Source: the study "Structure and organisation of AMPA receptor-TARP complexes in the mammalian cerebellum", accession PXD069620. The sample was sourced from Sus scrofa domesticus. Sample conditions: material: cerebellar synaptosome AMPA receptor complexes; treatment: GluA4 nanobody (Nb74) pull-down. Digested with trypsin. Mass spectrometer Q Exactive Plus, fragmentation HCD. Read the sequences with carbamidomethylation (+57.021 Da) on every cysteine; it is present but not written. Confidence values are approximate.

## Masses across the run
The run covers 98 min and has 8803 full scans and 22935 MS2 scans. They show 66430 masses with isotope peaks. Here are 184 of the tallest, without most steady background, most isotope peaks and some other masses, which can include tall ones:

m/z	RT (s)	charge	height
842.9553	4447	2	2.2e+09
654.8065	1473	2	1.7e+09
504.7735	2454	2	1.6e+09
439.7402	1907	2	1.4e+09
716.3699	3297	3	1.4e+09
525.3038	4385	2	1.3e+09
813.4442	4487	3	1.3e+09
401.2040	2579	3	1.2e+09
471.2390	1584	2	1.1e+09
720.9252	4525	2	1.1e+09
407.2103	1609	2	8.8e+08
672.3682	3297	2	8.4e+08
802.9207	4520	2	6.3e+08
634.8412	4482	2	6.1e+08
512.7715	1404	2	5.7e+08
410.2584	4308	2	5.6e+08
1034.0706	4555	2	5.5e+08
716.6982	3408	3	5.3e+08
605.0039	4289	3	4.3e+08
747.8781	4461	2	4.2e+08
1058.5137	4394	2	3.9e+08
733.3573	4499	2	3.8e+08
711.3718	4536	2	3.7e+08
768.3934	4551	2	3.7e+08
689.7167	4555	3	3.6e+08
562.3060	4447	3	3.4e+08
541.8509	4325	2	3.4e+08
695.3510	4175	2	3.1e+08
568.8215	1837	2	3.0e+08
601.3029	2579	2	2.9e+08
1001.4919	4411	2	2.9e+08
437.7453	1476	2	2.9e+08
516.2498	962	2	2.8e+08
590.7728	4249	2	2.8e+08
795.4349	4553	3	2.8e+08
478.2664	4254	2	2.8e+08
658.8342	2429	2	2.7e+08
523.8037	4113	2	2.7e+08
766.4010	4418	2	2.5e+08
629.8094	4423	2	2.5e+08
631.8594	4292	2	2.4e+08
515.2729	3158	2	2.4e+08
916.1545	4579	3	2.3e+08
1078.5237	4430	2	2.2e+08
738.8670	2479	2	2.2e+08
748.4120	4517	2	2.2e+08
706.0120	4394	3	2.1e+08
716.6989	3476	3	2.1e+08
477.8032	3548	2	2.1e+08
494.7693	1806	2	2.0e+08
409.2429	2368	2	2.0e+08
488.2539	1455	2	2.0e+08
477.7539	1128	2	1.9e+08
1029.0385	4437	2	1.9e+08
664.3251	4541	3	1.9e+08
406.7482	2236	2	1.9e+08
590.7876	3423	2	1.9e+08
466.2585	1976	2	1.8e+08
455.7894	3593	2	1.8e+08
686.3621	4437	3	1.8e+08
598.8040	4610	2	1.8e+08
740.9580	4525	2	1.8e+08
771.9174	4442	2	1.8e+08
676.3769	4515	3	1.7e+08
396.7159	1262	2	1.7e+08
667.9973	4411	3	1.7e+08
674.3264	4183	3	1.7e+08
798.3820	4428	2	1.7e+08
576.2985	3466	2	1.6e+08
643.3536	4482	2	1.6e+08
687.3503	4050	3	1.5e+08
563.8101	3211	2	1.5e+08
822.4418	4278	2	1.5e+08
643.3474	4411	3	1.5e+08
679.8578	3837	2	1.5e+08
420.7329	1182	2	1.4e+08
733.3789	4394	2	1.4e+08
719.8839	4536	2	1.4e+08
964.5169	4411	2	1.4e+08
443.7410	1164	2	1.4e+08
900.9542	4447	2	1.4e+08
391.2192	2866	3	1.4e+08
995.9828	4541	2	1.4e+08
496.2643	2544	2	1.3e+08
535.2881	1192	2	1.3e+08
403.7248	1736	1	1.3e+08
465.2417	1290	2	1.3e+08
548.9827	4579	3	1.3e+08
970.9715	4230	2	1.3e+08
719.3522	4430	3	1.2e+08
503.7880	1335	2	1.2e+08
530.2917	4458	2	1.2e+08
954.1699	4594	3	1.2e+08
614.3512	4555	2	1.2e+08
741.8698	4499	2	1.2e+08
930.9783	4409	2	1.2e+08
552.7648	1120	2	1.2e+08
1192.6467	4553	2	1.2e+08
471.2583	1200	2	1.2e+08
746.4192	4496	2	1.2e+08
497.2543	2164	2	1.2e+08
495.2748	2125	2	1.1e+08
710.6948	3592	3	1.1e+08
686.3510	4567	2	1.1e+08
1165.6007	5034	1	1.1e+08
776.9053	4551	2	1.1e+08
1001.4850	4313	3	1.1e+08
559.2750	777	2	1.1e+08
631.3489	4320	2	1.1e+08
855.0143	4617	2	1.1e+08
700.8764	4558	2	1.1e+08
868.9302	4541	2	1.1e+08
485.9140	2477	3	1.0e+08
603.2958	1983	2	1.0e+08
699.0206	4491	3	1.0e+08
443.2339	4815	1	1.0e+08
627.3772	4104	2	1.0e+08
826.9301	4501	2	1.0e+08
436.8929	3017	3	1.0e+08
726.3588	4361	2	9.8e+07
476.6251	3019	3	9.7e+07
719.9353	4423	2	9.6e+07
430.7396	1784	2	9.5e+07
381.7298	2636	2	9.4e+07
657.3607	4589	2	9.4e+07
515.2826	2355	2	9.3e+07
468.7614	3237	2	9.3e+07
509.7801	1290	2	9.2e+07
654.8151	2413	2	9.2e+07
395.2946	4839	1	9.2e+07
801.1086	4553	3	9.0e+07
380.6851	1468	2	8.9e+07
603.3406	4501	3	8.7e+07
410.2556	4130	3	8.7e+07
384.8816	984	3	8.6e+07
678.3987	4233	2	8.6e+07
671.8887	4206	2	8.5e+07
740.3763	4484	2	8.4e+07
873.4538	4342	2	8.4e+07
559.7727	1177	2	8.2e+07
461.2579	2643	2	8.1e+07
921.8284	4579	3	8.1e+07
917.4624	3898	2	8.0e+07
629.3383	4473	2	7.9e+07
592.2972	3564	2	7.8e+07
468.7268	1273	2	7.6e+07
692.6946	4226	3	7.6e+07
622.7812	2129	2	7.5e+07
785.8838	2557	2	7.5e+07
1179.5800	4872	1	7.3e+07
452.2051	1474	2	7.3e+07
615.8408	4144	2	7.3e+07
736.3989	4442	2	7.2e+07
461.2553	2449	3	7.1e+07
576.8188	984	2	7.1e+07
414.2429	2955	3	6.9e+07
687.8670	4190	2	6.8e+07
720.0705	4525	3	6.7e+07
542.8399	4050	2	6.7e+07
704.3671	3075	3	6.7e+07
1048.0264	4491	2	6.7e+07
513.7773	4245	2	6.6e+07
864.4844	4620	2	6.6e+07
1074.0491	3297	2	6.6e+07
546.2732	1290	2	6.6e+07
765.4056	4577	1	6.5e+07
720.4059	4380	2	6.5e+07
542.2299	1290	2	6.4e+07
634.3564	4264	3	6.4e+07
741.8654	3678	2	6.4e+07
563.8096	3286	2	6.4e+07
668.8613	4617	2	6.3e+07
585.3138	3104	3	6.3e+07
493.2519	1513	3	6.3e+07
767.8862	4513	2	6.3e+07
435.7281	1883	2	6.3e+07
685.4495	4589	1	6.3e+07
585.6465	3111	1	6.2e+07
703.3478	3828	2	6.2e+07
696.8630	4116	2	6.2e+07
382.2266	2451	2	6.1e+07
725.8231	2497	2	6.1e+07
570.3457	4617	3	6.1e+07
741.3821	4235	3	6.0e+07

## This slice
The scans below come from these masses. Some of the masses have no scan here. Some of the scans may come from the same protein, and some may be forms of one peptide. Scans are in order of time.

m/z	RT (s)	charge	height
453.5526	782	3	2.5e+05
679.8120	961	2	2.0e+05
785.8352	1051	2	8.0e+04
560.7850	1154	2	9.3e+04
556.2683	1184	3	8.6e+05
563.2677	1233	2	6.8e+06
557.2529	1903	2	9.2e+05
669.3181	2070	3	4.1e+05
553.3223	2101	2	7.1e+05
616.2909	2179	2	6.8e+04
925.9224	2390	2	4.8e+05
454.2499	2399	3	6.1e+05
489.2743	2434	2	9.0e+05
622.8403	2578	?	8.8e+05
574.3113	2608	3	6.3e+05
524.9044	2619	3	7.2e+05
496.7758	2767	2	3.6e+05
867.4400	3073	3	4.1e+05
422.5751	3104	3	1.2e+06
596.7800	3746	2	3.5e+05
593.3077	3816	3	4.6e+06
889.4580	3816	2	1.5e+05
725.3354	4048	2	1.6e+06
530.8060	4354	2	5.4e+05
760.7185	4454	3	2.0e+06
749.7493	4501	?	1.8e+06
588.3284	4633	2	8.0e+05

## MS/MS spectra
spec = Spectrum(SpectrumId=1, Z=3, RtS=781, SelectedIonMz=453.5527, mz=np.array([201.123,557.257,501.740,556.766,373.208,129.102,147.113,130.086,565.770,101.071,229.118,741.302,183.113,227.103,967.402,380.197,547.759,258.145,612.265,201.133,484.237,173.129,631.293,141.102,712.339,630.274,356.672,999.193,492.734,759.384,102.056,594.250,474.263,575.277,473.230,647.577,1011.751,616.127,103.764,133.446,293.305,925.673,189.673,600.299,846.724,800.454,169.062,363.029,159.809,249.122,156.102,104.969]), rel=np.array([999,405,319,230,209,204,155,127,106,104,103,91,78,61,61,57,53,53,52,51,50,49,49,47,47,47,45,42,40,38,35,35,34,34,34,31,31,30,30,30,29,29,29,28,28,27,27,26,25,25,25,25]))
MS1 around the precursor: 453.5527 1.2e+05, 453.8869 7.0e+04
Leading candidate: DLQGGEKEEPEK (confidence 99%)
Fragment matches: 101.07 = imm(Q), 102.06 = imm(E), 129.10 = y1-H2O+, 130.09 = y1-NH3+, 147.11 = y1+, 201.12 = a2+, 227.10 = internal-EP, 229.12 = b2+, 258.15 = y2-H2O+, 373.21 = y3+, 380.20 = y6++, 473.23 = y8++, 484.24 = y4-H2O+, 492.73 = y9-H2O++, 501.74 = y9++, 556.77 = y10-H2O++, 557.26 = y10-NH3++, 565.77 = y10++, 631.29 = y5+, 759.38 = y6+

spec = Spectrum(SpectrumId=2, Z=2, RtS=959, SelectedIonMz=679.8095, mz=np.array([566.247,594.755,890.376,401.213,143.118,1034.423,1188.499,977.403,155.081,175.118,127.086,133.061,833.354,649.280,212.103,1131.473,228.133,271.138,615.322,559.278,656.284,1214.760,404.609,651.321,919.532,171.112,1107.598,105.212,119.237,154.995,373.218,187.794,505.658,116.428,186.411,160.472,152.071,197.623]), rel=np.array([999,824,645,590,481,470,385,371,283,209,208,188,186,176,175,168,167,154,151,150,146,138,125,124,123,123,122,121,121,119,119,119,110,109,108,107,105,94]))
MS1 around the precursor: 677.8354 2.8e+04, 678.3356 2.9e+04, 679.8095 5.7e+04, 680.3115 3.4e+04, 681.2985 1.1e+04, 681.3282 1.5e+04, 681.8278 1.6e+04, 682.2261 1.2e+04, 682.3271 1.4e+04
Leading candidate: AVGPGSGGGCGETPR (confidence 99%)
Fragment matches: 127.09 = internal-GP-CO, 143.12 = a2+, 155.08 = internal-GP, 171.11 = b2+, 175.12 = y1+, 212.10 = internal-GPG, 228.13 = b3+, 373.22 = y3+, 559.28 = y5+, 566.25 = y12++, 594.76 = y13++, 833.35 = y8+, 890.38 = y9+, 977.40 = y10+, 1034.42 = y11+, 1131.47 = y12+, 1188.50 = y13+

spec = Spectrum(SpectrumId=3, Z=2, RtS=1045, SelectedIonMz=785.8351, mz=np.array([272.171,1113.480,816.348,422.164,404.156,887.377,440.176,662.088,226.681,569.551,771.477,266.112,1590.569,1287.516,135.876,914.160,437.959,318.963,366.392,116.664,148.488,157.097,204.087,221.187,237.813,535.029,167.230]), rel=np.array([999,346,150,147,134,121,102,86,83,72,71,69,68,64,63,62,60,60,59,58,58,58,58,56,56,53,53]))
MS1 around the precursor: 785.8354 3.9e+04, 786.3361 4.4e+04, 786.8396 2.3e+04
Leading candidate: EGPSSPEAAGGEDDPR (confidence 90%)
Fragment matches: 266.11 = b3-H2O+, 272.17 = y2+, 440.18 = b5-H2O+, 816.35 = y8+, 887.38 = y9+, 1113.48 = y11+

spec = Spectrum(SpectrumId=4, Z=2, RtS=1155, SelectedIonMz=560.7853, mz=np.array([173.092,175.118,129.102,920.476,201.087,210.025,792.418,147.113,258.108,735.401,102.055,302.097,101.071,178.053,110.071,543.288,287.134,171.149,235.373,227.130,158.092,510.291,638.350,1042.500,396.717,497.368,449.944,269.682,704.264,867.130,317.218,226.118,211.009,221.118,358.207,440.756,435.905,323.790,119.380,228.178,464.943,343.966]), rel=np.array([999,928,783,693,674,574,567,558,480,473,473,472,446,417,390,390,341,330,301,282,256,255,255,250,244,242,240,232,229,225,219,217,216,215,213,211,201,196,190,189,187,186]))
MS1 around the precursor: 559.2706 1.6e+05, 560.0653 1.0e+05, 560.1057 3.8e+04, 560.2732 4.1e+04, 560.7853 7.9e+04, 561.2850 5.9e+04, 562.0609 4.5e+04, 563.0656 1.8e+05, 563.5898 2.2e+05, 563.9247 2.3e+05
Leading candidate: AEGAGPQYVTK (confidence 99%)
Fragment matches: 101.07 = imm(Q), 102.06 = imm(E), 129.10 = y1-H2O+, 147.11 = y1+, 173.09 = a2+, 201.09 = b2+, 226.12 = internal-AGP, 258.11 = b3+, 396.72 = y7++, 510.29 = y4+, 638.35 = y5+, 735.40 = y6+, 792.42 = y7+, 920.48 = y9+

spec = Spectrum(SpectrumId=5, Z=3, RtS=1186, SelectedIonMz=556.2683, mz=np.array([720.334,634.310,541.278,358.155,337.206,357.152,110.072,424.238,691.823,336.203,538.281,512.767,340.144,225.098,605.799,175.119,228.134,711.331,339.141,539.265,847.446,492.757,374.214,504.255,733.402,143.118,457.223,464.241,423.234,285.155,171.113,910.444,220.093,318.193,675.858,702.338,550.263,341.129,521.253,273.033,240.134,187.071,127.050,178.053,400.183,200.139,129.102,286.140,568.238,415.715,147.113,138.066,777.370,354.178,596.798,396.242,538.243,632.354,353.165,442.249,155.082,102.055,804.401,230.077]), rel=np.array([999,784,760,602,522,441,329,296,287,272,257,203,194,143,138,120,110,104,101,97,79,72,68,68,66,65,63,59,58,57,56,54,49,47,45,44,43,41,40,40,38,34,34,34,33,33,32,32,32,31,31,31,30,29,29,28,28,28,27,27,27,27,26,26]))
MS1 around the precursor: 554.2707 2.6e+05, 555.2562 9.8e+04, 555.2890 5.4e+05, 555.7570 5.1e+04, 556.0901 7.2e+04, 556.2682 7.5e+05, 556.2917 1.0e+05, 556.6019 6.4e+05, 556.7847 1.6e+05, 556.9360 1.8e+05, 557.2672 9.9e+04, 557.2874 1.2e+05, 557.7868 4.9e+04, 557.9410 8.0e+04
Leading candidate: GGLGDGEGPPGGRGEAQR (confidence 99%)
Fragment matches: 102.06 = imm(E), 143.12 = internal-GL-CO, 155.08 = internal-GP, 171.11 = internal-GL, 175.12 = y1+, 187.07 = internal-GE, 200.14 = a3+, 228.13 = b3+, 230.08 = internal-GDG, 285.16 = b4+, 286.14 = internal-LGD, 374.21 = y3+, 400.18 = b5+, 415.72 = y8++, 464.24 = y9++, 504.26 = y10-NH3++, 512.77 = y10++, 541.28 = y11++, 550.26 = parent-H2O+++, 568.24 = b7-H2O+, 596.80 = y12-H2O++, 605.80 = y12++, 634.31 = y13++, 691.82 = y14++, 711.33 = y15-H2O++, 720.33 = y15++, 910.44 = y9-NH3+

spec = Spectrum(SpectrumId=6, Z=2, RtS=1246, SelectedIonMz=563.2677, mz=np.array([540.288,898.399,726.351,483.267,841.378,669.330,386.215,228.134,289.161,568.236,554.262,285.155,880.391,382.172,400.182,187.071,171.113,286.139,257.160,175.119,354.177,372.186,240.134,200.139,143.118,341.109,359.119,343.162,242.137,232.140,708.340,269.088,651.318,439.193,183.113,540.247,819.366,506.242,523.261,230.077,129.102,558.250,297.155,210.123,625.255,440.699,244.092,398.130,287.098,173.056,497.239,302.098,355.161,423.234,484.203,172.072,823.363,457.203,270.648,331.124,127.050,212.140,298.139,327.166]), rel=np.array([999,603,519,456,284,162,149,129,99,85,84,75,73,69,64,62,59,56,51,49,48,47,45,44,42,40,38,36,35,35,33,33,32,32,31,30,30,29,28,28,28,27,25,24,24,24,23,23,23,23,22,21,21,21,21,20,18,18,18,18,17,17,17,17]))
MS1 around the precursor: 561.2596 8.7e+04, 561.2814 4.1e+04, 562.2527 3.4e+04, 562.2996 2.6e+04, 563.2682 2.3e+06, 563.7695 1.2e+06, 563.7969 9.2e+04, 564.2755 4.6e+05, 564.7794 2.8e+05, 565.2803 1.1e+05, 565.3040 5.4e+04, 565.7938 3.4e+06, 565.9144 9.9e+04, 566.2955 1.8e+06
Compared with scan 5, this peptide measures about 541.26 Da lighter. The peaks in common include that scan's b3+, b4+, b5+ and y1+. Shifted by that mass, divided by the ion's charge: that scan's y11++ to 270.65 (y6++ here).
Leading candidate: GGLGDGEGPPGGR (confidence 99%)
Fragment matches: 143.12 = internal-GL-CO, 171.11 = internal-GL, 173.06 = internal-GD, 175.12 = y1+, 187.07 = internal-GE, 200.14 = a3+, 210.12 = b3-H2O+, 228.13 = b3+, 230.08 = internal-GDG, 232.14 = y2+, 244.09 = internal-GEG, 257.16 = a4+, 270.65 = y6++, 285.16 = b4+, 286.14 = internal-LGD, 289.16 = y3+, 302.10 = internal-DGE, 343.16 = internal-GLGD, 359.12 = internal-GDGE, 372.19 = a5+, 382.17 = b5-H2O+, 386.22 = y4+, 400.18 = b5+, 439.19 = b6-H2O+, 440.70 = y10-H2O++, 457.20 = b6+, 483.27 = y5+, 497.24 = y11-H2O++, 506.24 = y11++, 523.26 = y6-NH3+, 540.29 = y6+, 554.26 = parent-H2O++, 568.24 = b7-H2O+, 625.26 = b8-H2O+, 651.32 = y7-H2O+, 669.33 = y7+, 708.34 = y8-H2O+, 726.35 = y8+, 819.37 = b10-H2O+, 823.36 = y9-H2O+, 841.38 = y9+, 880.39 = y10-H2O+, 898.40 = y10+

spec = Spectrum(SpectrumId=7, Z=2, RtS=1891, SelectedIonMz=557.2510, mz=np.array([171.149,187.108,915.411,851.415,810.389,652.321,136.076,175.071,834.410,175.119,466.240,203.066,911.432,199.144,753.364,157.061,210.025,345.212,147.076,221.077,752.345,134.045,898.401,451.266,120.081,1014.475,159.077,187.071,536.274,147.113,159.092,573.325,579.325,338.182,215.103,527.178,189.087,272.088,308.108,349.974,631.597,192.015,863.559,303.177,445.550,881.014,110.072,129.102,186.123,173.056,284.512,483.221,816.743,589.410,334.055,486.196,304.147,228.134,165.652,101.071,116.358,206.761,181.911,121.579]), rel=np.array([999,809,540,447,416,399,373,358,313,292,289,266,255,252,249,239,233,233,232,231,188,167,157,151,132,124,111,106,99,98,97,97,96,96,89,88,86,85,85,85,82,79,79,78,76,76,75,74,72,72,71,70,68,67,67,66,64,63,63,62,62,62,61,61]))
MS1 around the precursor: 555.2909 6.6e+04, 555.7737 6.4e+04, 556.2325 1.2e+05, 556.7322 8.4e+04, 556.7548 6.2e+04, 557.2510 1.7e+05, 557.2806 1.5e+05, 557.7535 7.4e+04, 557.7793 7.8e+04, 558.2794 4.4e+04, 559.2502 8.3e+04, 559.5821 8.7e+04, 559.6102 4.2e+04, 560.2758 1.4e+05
Leading candidate: SDTGTWYQR (confidence 99%)
Fragment matches: 101.07 = imm(Q), 136.08 = imm(Y), 159.09 = imm(W), 175.07 = a2+, 175.12 = y1+, 203.07 = b2+, 303.18 = y2+, 466.24 = y3+, 652.32 = y4+, 753.36 = y5+, 810.39 = y6+, 911.43 = y7+

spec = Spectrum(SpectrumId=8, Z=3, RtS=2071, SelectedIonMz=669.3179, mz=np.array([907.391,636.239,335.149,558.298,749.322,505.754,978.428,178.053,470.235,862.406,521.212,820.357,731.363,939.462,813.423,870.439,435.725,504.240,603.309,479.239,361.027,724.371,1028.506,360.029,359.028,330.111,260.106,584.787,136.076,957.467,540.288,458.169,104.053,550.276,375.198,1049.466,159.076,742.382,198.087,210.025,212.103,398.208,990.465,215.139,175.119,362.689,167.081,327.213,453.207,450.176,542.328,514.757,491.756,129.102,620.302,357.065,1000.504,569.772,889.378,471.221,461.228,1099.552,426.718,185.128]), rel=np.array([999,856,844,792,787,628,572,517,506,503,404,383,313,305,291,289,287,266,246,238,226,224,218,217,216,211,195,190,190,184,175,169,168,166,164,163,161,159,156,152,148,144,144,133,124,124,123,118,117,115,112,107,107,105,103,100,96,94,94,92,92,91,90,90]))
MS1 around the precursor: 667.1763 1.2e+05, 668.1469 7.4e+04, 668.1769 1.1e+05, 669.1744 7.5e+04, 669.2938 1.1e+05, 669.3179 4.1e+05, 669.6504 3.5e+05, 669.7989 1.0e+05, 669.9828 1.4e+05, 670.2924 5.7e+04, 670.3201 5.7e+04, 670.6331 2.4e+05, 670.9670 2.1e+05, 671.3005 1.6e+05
Leading candidate: RAVSGSPSAGSAASALDADCR (confidence 99%)
Fragment matches: 159.08 = internal-SA, 175.12 = y1+, 185.13 = internal-AL, 327.21 = b3+, 335.15 = y2+, 362.69 = b8-H2O++, 398.21 = b9-H2O++, 426.72 = b10-H2O++, 435.73 = b10++, 450.18 = y3+, 470.24 = b11-H2O++, 471.22 = internal-PSAGSA, 479.24 = b11++, 505.75 = b12-H2O++, 514.76 = b12++, 521.21 = y4+, 540.29 = b6-H2O+, 550.28 = b13++, 558.30 = b6+, 584.79 = b14-H2O++, 620.30 = b15-H2O++, 636.24 = y5+, 724.37 = b8-H2O+, 742.38 = b8+, 749.32 = y6+, 813.42 = b9+, 820.36 = y7+, 870.44 = b10+, 889.38 = y8-H2O+, 907.39 = y8+, 939.46 = b11-H2O+, 957.47 = b11+, 978.43 = y9+, 1028.51 = b12+, 1049.47 = y10+, 1099.55 = b13+

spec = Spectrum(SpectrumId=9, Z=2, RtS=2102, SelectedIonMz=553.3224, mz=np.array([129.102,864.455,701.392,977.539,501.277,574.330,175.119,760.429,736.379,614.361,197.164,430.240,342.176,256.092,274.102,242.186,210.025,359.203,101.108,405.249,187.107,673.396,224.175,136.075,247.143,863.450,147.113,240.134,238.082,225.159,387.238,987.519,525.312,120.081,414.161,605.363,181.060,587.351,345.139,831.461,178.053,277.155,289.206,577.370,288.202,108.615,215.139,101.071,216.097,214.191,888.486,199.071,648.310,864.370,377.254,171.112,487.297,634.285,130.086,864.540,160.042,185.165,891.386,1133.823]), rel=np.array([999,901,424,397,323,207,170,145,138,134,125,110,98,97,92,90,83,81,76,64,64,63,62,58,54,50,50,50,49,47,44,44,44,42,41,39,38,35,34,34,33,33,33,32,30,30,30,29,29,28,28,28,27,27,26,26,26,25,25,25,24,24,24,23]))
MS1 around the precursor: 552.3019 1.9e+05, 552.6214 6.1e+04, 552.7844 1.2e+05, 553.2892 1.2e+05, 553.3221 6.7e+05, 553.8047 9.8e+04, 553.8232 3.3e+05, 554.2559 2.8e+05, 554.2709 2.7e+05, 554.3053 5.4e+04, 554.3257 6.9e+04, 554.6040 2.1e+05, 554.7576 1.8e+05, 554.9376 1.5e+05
Leading candidate: KLYSIAAPSR (confidence 99%)
Fragment matches: 101.11 = a1+, 136.08 = imm(Y), 175.12 = y1+, 214.19 = a2+, 224.18 = b2-H2O+, 225.16 = b2-NH3+, 240.13 = internal-AAP, 242.19 = b2+, 277.16 = internal-LY, 342.18 = y3-NH3+, 359.20 = y3+, 377.25 = a3+, 387.24 = b3-H2O+, 405.25 = b3+, 430.24 = y4+, 501.28 = y5+, 577.37 = a5+, 587.35 = b5-H2O+, 605.36 = b5+, 614.36 = y6+, 701.39 = y7+, 864.46 = y8+, 977.54 = y9+

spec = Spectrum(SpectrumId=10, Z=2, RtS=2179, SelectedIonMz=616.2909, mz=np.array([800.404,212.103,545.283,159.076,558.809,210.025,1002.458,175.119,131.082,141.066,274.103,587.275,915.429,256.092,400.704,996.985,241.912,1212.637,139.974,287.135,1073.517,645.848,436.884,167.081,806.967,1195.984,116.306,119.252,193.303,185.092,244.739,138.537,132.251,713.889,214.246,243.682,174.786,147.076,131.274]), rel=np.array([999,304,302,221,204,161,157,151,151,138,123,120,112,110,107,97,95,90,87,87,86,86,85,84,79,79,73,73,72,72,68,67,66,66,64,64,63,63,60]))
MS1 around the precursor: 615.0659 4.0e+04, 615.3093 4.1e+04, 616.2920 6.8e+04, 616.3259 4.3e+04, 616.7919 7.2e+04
Leading candidate: ASASDPSAPWSR (confidence 99%)
Fragment matches: 131.08 = a2+, 141.07 = b2-H2O+, 159.08 = b2+, 167.08 = internal-PS-H2O, 175.12 = y1+, 185.09 = internal-PS, 212.10 = b3-H2O+, 256.09 = internal-ASD-H2O, 274.10 = internal-ASD, 400.70 = y7++, 545.28 = y4+, 800.40 = y7+, 915.43 = y8+, 1002.46 = y9+

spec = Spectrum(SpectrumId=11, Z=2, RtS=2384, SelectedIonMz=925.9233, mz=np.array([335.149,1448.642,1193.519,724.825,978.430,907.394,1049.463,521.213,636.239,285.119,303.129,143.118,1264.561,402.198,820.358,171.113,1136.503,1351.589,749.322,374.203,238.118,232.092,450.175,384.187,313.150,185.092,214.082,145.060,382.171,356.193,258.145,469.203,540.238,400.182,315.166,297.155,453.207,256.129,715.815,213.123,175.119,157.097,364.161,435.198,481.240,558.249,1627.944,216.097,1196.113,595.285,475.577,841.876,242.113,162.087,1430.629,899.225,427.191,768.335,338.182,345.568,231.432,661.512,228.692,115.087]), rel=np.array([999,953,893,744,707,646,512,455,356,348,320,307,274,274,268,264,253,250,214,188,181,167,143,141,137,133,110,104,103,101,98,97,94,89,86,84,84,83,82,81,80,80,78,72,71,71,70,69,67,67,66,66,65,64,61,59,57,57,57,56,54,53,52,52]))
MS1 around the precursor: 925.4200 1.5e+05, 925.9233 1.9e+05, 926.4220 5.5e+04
Leading candidate: AVSGSPSAGSAASALDADCR picked at isotope +1 (confidence 99%)
Fragment matches: 143.12 = a2+, 145.06 = internal-SG, 157.10 = internal-SP-CO, 171.11 = b2+, 175.12 = y1+, 185.09 = internal-SP, 214.08 = internal-SGS-H2O, 216.10 = internal-SAG, 232.09 = internal-SGS, 238.12 = internal-PSA-H2O, 242.11 = internal-GSP, 256.13 = internal-PSA, 258.15 = b3+, 297.16 = b4-H2O+, 303.13 = internal-SAGS, 313.15 = internal-PSAG, 315.17 = b4+, 335.15 = y2+, 374.20 = a5+, 384.19 = b5-H2O+, 400.18 = internal-PSAGS, 402.20 = b5+, 450.18 = y3+, 481.24 = b6-H2O+, 521.21 = y4+, 636.24 = y5+, 715.82 = y15-H2O++, 724.83 = y15++, 749.32 = y6+, 768.34 = y16++, 820.36 = y7+, 907.39 = y8+, 978.43 = y9+, 1049.46 = y10+, 1136.50 = y11+, 1193.52 = y12+, 1264.56 = y13+, 1351.59 = y14+, 1430.63 = y15-H2O+, 1448.64 = y15+

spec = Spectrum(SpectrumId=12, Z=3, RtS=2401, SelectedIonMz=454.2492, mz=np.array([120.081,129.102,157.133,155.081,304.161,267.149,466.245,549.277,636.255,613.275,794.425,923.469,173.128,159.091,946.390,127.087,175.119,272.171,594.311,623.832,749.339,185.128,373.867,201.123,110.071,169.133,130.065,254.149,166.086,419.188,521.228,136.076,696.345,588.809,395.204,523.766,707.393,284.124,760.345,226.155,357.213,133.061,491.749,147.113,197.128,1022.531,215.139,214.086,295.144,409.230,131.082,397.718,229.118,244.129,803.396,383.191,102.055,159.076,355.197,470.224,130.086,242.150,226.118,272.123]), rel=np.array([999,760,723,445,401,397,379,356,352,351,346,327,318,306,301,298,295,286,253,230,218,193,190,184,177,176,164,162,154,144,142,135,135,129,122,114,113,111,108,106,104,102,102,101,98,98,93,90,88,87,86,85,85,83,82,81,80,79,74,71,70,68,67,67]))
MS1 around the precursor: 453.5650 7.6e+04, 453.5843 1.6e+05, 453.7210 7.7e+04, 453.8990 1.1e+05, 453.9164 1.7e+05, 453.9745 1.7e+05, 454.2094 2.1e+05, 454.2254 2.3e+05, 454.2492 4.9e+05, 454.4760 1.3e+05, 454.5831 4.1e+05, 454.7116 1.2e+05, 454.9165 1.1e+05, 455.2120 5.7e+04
Leading candidate: ALGPVESLQGHPR (confidence 99%)
Fragment matches: 102.06 = imm(E), 110.07 = imm(H), 157.13 = a2+, 175.12 = y1+, 185.13 = b2+, 242.15 = b3+, 254.15 = internal-GPV, 272.17 = y2+, 373.87 = y10+++, 383.19 = internal-GPVE, 397.72 = y7++, 409.23 = y3+, 588.81 = y11++, 594.31 = y5+, 707.39 = y6+, 794.43 = y7+, 923.47 = y8+, 1022.53 = y9+

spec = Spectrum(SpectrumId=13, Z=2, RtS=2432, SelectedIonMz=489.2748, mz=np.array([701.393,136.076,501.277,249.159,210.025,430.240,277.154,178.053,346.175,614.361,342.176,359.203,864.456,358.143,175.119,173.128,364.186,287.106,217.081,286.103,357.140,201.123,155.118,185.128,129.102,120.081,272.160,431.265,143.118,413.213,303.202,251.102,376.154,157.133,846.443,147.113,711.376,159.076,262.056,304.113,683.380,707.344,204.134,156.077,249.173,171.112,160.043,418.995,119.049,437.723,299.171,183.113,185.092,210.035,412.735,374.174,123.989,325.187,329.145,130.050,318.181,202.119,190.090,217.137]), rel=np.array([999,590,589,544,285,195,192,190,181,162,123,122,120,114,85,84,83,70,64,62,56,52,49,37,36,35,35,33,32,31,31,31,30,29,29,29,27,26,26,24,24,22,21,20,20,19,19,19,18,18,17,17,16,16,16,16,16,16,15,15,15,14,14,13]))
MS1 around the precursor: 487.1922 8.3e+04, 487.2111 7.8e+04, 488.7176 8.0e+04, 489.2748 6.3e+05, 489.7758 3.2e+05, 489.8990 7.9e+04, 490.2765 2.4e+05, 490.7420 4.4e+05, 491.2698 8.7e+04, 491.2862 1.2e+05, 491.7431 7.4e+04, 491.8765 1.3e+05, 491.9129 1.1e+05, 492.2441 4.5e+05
Relative to scan 9, this peptide measures about 128.10 Da lighter. The peaks in common include scan 9's y1+, y3+, y4+, y5+, y6+, y7+ and y8+. Shifted by that mass: that scan's b3+ to 277.15 (b2+ here).
Leading candidate: LYSIAAPSR (confidence 99%)
Fragment matches: 136.08 = imm(Y), 157.13 = internal-IA-CO, 173.13 = internal-SI-CO, 175.12 = y1+, 183.11 = internal-SI-H2O, 185.09 = internal-PS, 185.13 = internal-IA, 201.12 = internal-SI, 249.16 = a2+, 251.10 = internal-YS, 272.16 = internal-SIA, 277.15 = b2+, 299.17 = y6-NH3++, 342.18 = y3-NH3+, 346.18 = b3-H2O+, 359.20 = y3+, 364.19 = b3+, 413.21 = y4-NH3+, 430.24 = y4+, 501.28 = y5+, 614.36 = y6+, 683.38 = y7-H2O+, 701.39 = y7+, 846.44 = y8-H2O+, 864.46 = y8+

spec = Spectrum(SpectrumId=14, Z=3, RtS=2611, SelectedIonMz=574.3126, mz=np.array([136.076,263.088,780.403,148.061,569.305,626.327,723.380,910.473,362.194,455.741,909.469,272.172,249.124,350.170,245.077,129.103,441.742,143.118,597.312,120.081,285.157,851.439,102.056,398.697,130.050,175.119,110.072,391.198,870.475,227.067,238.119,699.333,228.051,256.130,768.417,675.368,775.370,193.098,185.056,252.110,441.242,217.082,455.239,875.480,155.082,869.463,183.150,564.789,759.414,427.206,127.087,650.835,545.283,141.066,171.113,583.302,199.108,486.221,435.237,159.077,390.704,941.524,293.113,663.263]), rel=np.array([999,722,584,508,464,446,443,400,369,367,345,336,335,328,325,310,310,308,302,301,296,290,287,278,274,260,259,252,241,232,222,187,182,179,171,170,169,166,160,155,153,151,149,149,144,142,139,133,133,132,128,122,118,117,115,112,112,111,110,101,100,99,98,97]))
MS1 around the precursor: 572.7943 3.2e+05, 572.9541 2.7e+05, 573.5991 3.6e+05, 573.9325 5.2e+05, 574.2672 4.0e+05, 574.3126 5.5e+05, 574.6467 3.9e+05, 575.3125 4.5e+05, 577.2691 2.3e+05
Leading candidate: LKQNLCLAGPGPAEPR (confidence 90%)
Fragment matches: 102.06 = imm(E), 175.12 = y1+, 272.17 = y2+, 285.16 = y5++, 362.19 = y7++, 390.70 = y8++, 569.31 = y5+, 626.33 = y6+, 723.38 = y7+, 780.40 = y8+, 851.44 = y9+, 941.52 = b8+

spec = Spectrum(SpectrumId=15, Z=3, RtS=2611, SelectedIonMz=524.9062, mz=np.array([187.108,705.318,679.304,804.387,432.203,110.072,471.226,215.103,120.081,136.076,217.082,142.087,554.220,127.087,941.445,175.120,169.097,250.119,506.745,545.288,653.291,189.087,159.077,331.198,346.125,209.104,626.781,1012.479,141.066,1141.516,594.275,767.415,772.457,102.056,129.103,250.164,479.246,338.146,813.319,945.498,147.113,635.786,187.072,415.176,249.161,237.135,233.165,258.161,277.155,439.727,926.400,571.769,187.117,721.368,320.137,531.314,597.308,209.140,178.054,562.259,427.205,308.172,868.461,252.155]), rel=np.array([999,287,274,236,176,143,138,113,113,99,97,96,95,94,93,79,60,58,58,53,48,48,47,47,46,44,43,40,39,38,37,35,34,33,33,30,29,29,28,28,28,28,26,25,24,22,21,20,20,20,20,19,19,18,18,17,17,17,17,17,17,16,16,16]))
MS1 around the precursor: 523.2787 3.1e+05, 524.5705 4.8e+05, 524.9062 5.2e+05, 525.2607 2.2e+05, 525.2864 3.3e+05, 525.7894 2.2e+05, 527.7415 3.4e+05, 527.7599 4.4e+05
Leading candidate: DVSEEAHVCLPCR picked at isotope +1 (confidence 99%)
Fragment matches: 102.06 = imm(E), 110.07 = imm(H), 175.12 = y1+, 187.11 = a2+, 189.09 = internal-SE-CO, 209.10 = internal-AH, 209.14 = internal-HV-CO, 215.10 = b2+, 217.08 = internal-SE, 237.14 = internal-HV, 308.17 = internal-AHV, 320.14 = internal-EAH-H2O, 338.15 = internal-EAH, 346.13 = internal-SEE, 415.18 = y3-NH3+, 432.20 = y3+, 471.23 = y7++, 506.75 = y8++, 545.29 = y4+, 562.26 = y9-H2O++, 626.78 = y10-H2O++, 635.79 = y10++, 679.30 = y11++, 705.32 = y5+, 804.39 = y6+, 941.45 = y7+, 1012.48 = y8+, 1141.52 = y9+

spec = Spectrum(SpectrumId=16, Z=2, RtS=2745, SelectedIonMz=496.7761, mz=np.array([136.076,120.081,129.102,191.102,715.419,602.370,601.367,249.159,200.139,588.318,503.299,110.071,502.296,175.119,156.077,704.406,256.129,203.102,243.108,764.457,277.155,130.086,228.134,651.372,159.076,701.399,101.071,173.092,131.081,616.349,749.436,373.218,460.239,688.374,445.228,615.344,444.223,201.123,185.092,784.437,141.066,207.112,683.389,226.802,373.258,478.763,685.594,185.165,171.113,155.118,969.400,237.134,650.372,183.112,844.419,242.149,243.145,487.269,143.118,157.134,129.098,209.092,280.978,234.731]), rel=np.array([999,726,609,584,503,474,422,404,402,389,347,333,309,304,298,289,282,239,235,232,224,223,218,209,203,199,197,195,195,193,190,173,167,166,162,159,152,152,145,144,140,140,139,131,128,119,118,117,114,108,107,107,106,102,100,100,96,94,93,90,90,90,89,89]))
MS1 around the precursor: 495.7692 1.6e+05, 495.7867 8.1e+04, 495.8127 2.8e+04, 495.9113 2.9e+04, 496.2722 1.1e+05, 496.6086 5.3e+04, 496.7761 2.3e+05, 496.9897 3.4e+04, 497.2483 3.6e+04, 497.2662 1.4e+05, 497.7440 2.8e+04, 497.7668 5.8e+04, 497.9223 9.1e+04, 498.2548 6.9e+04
Leading candidate: none found

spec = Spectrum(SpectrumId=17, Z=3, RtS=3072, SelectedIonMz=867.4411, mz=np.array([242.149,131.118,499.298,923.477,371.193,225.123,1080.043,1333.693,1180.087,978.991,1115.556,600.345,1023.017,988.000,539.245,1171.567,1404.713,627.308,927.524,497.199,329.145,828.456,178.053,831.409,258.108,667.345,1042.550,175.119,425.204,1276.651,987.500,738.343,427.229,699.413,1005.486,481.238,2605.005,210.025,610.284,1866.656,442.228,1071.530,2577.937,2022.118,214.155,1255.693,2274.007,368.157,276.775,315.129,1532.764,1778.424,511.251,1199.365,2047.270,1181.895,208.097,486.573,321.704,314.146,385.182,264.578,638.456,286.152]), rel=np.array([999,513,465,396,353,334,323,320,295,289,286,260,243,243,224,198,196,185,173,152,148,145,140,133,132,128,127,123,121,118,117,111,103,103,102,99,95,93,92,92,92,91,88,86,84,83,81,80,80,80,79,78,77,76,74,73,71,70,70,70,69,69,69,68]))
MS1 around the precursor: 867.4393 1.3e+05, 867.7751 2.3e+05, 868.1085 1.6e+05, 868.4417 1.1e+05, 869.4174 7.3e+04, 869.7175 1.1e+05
Leading candidate: LQEANAQLAEQAGPHDVEVTPVQR (confidence 99%)
Fragment matches: 175.12 = y1+, 214.16 = a2+, 225.12 = b2-NH3+, 242.15 = b2+, 258.11 = internal-QE, 286.15 = y2-NH3+, 314.15 = internal-NAQ, 315.13 = internal-EAN, 329.15 = internal-QEA, 371.19 = b3+, 385.18 = internal-ANAQ, 425.20 = b4-NH3+, 427.23 = internal-NAQL, 442.23 = b4+, 499.30 = y4+, 539.25 = b5-NH3+, 600.35 = y5+, 610.28 = b6-NH3+, 627.31 = b6+, 667.35 = y12++, 699.41 = y6+, 738.34 = b7-NH3+, 828.46 = y7+, 831.41 = y15++, 923.48 = y17++, 927.52 = y8+, 978.99 = y18-NH3++, 987.50 = y18++, 988.00 = y18++ M+1, 1023.02 = y19++, 1042.55 = y9+, 1071.53 = y20-NH3++, 1080.04 = y20++, 1115.56 = y21++, 1171.57 = y22-NH3++, 1180.09 = y22++, 1276.65 = y11+, 1333.69 = y12+, 1404.71 = y13+, 1532.76 = y14+

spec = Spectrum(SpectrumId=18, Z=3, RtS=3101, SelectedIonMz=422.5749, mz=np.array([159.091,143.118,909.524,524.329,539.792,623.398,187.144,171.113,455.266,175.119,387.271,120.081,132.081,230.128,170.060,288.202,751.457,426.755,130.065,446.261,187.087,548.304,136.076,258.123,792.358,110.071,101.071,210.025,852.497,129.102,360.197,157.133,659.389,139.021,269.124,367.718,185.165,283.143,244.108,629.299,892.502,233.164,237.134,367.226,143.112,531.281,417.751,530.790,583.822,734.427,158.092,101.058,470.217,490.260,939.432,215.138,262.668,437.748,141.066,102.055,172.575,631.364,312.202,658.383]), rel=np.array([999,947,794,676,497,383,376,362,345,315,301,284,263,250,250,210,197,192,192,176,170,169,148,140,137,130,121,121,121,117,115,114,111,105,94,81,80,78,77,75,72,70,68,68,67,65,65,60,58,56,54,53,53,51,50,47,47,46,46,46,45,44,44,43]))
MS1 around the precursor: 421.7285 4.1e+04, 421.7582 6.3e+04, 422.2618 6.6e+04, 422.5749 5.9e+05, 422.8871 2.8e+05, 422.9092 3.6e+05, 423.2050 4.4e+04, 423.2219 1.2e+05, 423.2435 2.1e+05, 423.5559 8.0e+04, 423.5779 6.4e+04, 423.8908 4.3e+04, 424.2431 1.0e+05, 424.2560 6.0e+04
Leading candidate: VAWGTQVHVIR (confidence 99%)
Fragment matches: 101.07 = imm(Q), 110.07 = imm(H), 143.12 = a2+, 158.09 = y1-NH3+, 159.09 = imm(W), 171.11 = b2+, 175.12 = y1+, 230.13 = internal-AW-CO, 237.13 = internal-VH, 244.11 = internal-WG, 258.12 = internal-AW, 262.67 = y4++, 288.20 = y2+, 312.20 = y5++, 367.72 = y6-NH3++, 387.27 = y3+, 417.75 = y7-H2O++, 426.76 = y7++, 446.26 = y8-H2O++, 455.27 = y8++, 524.33 = y4+, 539.79 = y9-NH3++, 548.30 = y9++, 583.82 = y10++, 623.40 = y5+, 734.43 = y6-NH3+, 751.46 = y6+, 852.50 = y7+, 892.50 = y8-NH3+, 909.52 = y8+

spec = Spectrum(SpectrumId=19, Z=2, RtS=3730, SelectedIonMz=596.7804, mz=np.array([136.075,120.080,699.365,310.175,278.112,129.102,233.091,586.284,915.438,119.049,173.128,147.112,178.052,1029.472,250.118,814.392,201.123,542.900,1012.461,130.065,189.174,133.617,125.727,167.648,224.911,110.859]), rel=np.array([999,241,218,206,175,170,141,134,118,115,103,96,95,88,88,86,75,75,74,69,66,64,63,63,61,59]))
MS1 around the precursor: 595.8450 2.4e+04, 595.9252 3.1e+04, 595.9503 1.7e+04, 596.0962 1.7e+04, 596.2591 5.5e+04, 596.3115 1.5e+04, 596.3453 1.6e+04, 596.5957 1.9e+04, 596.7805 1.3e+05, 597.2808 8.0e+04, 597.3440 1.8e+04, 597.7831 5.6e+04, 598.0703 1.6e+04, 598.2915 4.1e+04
Leading candidate: YNTDLFEYK (confidence 99%)
Fragment matches: 120.08 = imm(F), 129.10 = y1-H2O+, 136.08 = imm(Y), 147.11 = y1+, 250.12 = a2+, 278.11 = b2+, 310.18 = y2+, 586.28 = y4+, 699.37 = y5+, 814.39 = y6+, 915.44 = y7+, 1012.46 = y8-NH3+, 1029.47 = y8+

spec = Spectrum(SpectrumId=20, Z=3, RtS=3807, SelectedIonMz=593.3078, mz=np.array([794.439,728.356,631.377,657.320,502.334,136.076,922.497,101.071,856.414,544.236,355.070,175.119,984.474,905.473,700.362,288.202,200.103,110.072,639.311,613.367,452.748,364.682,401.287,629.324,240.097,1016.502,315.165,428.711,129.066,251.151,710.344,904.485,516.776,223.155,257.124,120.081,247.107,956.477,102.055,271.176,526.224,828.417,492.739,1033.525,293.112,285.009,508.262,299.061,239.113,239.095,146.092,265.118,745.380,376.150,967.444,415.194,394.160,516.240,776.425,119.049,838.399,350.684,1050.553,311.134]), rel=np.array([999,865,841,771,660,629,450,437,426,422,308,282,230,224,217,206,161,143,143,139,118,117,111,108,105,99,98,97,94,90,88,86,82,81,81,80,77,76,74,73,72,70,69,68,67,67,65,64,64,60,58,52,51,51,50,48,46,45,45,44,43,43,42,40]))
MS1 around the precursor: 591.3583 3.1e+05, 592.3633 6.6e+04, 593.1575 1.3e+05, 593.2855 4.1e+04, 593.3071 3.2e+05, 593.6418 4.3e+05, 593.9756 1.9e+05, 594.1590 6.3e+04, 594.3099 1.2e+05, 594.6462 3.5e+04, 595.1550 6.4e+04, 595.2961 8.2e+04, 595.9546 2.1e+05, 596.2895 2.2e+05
Leading candidate: EREELAQQYETILR (confidence 99%)
Fragment matches: 101.07 = imm(Q), 102.06 = a1+, 136.08 = imm(Y), 175.12 = y1+, 200.10 = internal-AQ, 257.12 = internal-QQ, 265.12 = internal-YE-CO, 271.18 = y2-NH3+, 288.20 = y2+, 293.11 = internal-YE, 364.68 = b6++, 376.15 = internal-YET-H2O, 394.16 = internal-YET, 401.29 = y3+, 415.19 = b3+, 428.71 = b7++, 452.75 = y7-H2O++, 492.74 = b8++, 502.33 = y4+, 516.24 = a4+, 516.78 = y8-H2O++, 526.22 = b4-H2O+, 544.24 = b4+, 613.37 = y5-H2O+, 629.32 = a5+, 631.38 = y5+, 639.31 = b5-H2O+, 657.32 = b5+, 700.36 = a6+, 710.34 = b6-H2O+, 728.36 = b6+, 776.43 = y6-H2O+, 794.44 = y6+, 828.42 = a7+, 838.40 = b7-H2O+, 856.41 = b7+, 904.49 = y7-H2O+, 905.47 = y7-NH3+, 922.50 = y7+, 956.48 = a8+, 967.44 = b8-NH3+, 984.47 = b8+, 1033.53 = y8-NH3+, 1050.55 = y8+

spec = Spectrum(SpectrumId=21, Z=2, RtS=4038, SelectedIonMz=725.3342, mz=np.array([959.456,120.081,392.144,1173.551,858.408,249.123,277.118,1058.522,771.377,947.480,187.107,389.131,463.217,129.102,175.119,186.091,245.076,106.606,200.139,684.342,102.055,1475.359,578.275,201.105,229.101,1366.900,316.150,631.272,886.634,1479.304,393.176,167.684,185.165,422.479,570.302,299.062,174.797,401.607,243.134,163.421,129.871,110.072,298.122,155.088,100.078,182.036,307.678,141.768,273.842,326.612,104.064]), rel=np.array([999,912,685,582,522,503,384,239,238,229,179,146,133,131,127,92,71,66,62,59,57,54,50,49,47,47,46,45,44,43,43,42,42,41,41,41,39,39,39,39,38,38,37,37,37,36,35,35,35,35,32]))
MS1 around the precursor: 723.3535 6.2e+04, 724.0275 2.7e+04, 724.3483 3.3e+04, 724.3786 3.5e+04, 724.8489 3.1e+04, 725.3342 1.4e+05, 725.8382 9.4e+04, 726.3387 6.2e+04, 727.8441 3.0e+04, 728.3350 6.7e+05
Leading candidate: FEDVTSSNTFFR (confidence 99%)
Fragment matches: 102.06 = imm(E), 120.08 = imm(F), 175.12 = y1+, 245.08 = internal-ED, 249.12 = a2+, 277.12 = b2+, 316.15 = internal-DVT, 392.14 = b3+, 570.30 = y4+, 578.28 = y10-H2O++, 684.34 = y5+, 771.38 = y6+, 858.41 = y7+, 959.46 = y8+, 1058.52 = y9+, 1173.55 = y10+

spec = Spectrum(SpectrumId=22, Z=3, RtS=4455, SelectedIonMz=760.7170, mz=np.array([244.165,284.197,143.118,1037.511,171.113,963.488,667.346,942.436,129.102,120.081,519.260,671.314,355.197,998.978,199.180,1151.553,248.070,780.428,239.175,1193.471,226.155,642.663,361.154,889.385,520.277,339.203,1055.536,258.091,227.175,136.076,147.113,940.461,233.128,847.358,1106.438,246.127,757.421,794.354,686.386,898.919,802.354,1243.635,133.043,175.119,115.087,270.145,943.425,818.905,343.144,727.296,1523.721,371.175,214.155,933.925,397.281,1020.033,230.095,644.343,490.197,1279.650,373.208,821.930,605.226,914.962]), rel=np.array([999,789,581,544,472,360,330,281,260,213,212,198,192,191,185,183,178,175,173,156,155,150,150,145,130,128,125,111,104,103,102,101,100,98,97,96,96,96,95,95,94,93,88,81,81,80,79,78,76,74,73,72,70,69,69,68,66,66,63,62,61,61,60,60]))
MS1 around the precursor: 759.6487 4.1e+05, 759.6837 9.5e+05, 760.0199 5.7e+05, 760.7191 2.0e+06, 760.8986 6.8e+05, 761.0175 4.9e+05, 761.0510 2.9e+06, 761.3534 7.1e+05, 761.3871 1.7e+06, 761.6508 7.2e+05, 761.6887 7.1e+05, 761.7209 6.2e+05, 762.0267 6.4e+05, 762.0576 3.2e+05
Leading candidate: GLLLSCIEDKNPCIFFEPK (confidence 99%)
Fragment matches: 120.08 = imm(F), 129.10 = y1-H2O+, 133.04 = imm(C(cam)), 143.12 = a2+, 147.11 = y1+, 171.11 = b2+, 199.18 = internal-LL-CO, 226.16 = y2-H2O+, 227.18 = internal-LL, 230.10 = internal-PC-CO, 244.17 = y2+, 248.07 = internal-SC, 258.09 = internal-PC, 284.20 = b3+, 343.14 = internal-LSC-H2O, 355.20 = y3-H2O+, 361.15 = internal-LSC, 371.18 = internal-PCI, 373.21 = y3+, 397.28 = b4+, 490.20 = internal-SCIE, 519.26 = y8++, 520.28 = y4+, 644.34 = b6+, 667.35 = y5+, 757.42 = b7+, 780.43 = y6+, 794.35 = internal-PCIFFE, 818.91 = y13++, 898.92 = y14++, 933.93 = y15-NH3++, 940.46 = y7+, 942.44 = y15++, 998.98 = y16++, 1037.51 = y8+, 1151.55 = y9+, 1243.64 = b11+, 1279.65 = y10+, 1523.72 = y12+

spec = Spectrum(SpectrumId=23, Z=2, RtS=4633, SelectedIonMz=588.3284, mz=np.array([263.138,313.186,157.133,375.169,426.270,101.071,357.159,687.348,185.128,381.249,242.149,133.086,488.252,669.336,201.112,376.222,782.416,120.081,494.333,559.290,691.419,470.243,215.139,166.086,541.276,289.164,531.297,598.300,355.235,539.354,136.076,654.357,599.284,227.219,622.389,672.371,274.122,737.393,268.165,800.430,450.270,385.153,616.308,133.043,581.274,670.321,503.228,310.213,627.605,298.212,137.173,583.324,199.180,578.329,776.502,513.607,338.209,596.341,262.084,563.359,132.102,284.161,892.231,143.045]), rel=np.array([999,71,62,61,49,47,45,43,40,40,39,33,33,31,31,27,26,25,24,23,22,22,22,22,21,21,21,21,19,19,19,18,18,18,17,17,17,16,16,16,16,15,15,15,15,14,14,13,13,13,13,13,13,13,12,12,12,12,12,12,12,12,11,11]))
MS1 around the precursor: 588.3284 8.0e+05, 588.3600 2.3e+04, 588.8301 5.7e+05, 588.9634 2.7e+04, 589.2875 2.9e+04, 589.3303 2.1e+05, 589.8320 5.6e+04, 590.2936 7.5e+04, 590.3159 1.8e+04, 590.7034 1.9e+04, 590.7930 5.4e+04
Leading candidate: ALQLCTLLPF (confidence 99%)
Fragment matches: 101.07 = imm(Q), 120.08 = imm(F), 133.04 = imm(C(cam)), 157.13 = a2+, 166.09 = y1+, 185.13 = b2+, 215.14 = internal-TL, 242.15 = internal-LQ, 262.08 = internal-CT, 263.14 = y2+, 274.12 = internal-LC, 313.19 = b3+, 355.24 = internal-LQL, 357.16 = internal-LCT-H2O, 375.17 = internal-LCT, 376.22 = y3+, 426.27 = b4+, 488.25 = internal-LCTL, 503.23 = internal-QLCT, 669.34 = b6-H2O+, 670.32 = b6-NH3+, 687.35 = b6+, 782.42 = b7-H2O+, 800.43 = b7+

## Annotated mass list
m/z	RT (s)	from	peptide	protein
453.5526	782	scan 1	DLQGGEKEEPEK	a variant or close relative of Synaptotagmin (A0A480P6K7)
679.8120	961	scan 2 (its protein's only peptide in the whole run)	AVGPGSGGGCGETPR	Transmembrane protein 245 (A0A8D1X6N4) (rests on one peptide)
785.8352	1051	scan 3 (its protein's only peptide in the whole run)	EGPSSPEAAGGEDDPR	PLCL1 (rests on one peptide)
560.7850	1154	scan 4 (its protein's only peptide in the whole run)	AEGAGPQYVTK	protein-ribulosamine 3-kinase (A0A8D1JS46) (rests on one peptide)
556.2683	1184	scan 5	GGLGDGEGPPGGRGEAQR	SV2A
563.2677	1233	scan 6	GGLGDGEGPPGGR	SV2A
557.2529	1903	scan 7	SDTGTWYQR	SV2A
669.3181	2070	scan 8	RAVSGSPSAGSAASALDADCR	ABHD12
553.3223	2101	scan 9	KLYSIAAPSR	ABHD12
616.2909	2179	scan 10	ASASDPSAPWSR	GPR158
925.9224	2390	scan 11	AVSGSPSAGSAASALDADCR picked at isotope +1	ABHD12
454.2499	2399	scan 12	ALGPVESLQGHPR	LLGL1
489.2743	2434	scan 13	LYSIAAPSR	ABHD12
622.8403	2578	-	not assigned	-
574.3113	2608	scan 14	LKQNLCLAGPGPAEPR	ABHD12
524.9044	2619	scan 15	DVSEEAHVCLPCR picked at isotope +1	GPR158
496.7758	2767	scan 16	not assigned	-
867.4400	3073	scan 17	LQEANAQLAEQAGPHDVEVTPVQR	LLGL1
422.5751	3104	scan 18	VAWGTQVHVIR	BCKDHB
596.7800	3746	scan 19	YNTDLFEYK	SV2A
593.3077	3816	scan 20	EREELAQQYETILR	SV2A
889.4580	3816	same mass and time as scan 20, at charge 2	EREELAQQYETILR	SV2A
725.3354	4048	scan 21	FEDVTSSNTFFR	SV2A
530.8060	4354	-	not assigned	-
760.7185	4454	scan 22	GLLLSCIEDKNPCIFFEPK	BCKDHB
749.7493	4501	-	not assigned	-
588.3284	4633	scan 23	ALQLCTLLPF	Diacylglycerol kinase (A0A8D1DLK1)

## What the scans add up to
- Scans 5, 6, 7, 19, 20 and 21: 6 peptides of Synaptic vesicle glycoprotein 2A (SV2A, F1SDF9). These scans cover residues 124-141, 144-157, 411-419, 536-547 and 557-565 of its 742 residues.
- Scans 8, 9, 11, 13 and 14: 5 peptides of Lysophosphatidylserine lipase ABHD12 (ABHD12, A0A4X1V6A1). These scans cover residues 15-51 and 343-352 of its 396 residues.
- Scans 10 and 15: 2 peptides of G protein-coupled receptor 158 (GPR158, A0A4X1TV44). These scans cover residues 52-63 and 384-396 of its 1206 residues.
- Scans 12 and 17: 2 peptides of LLGL scribble cell polarity complex component 1 (LLGL1, A0A287A6Z8). These scans cover residues 194-206 and 685-708 of its 1089 residues.
- Scans 18 and 22: 2 peptides of 2-oxoisovalerate dehydrogenase subunit beta, mitochondrial (BCKDHB, A0A4X1V4D8). These scans cover residues 227-245 and 279-289 of its 396 residues.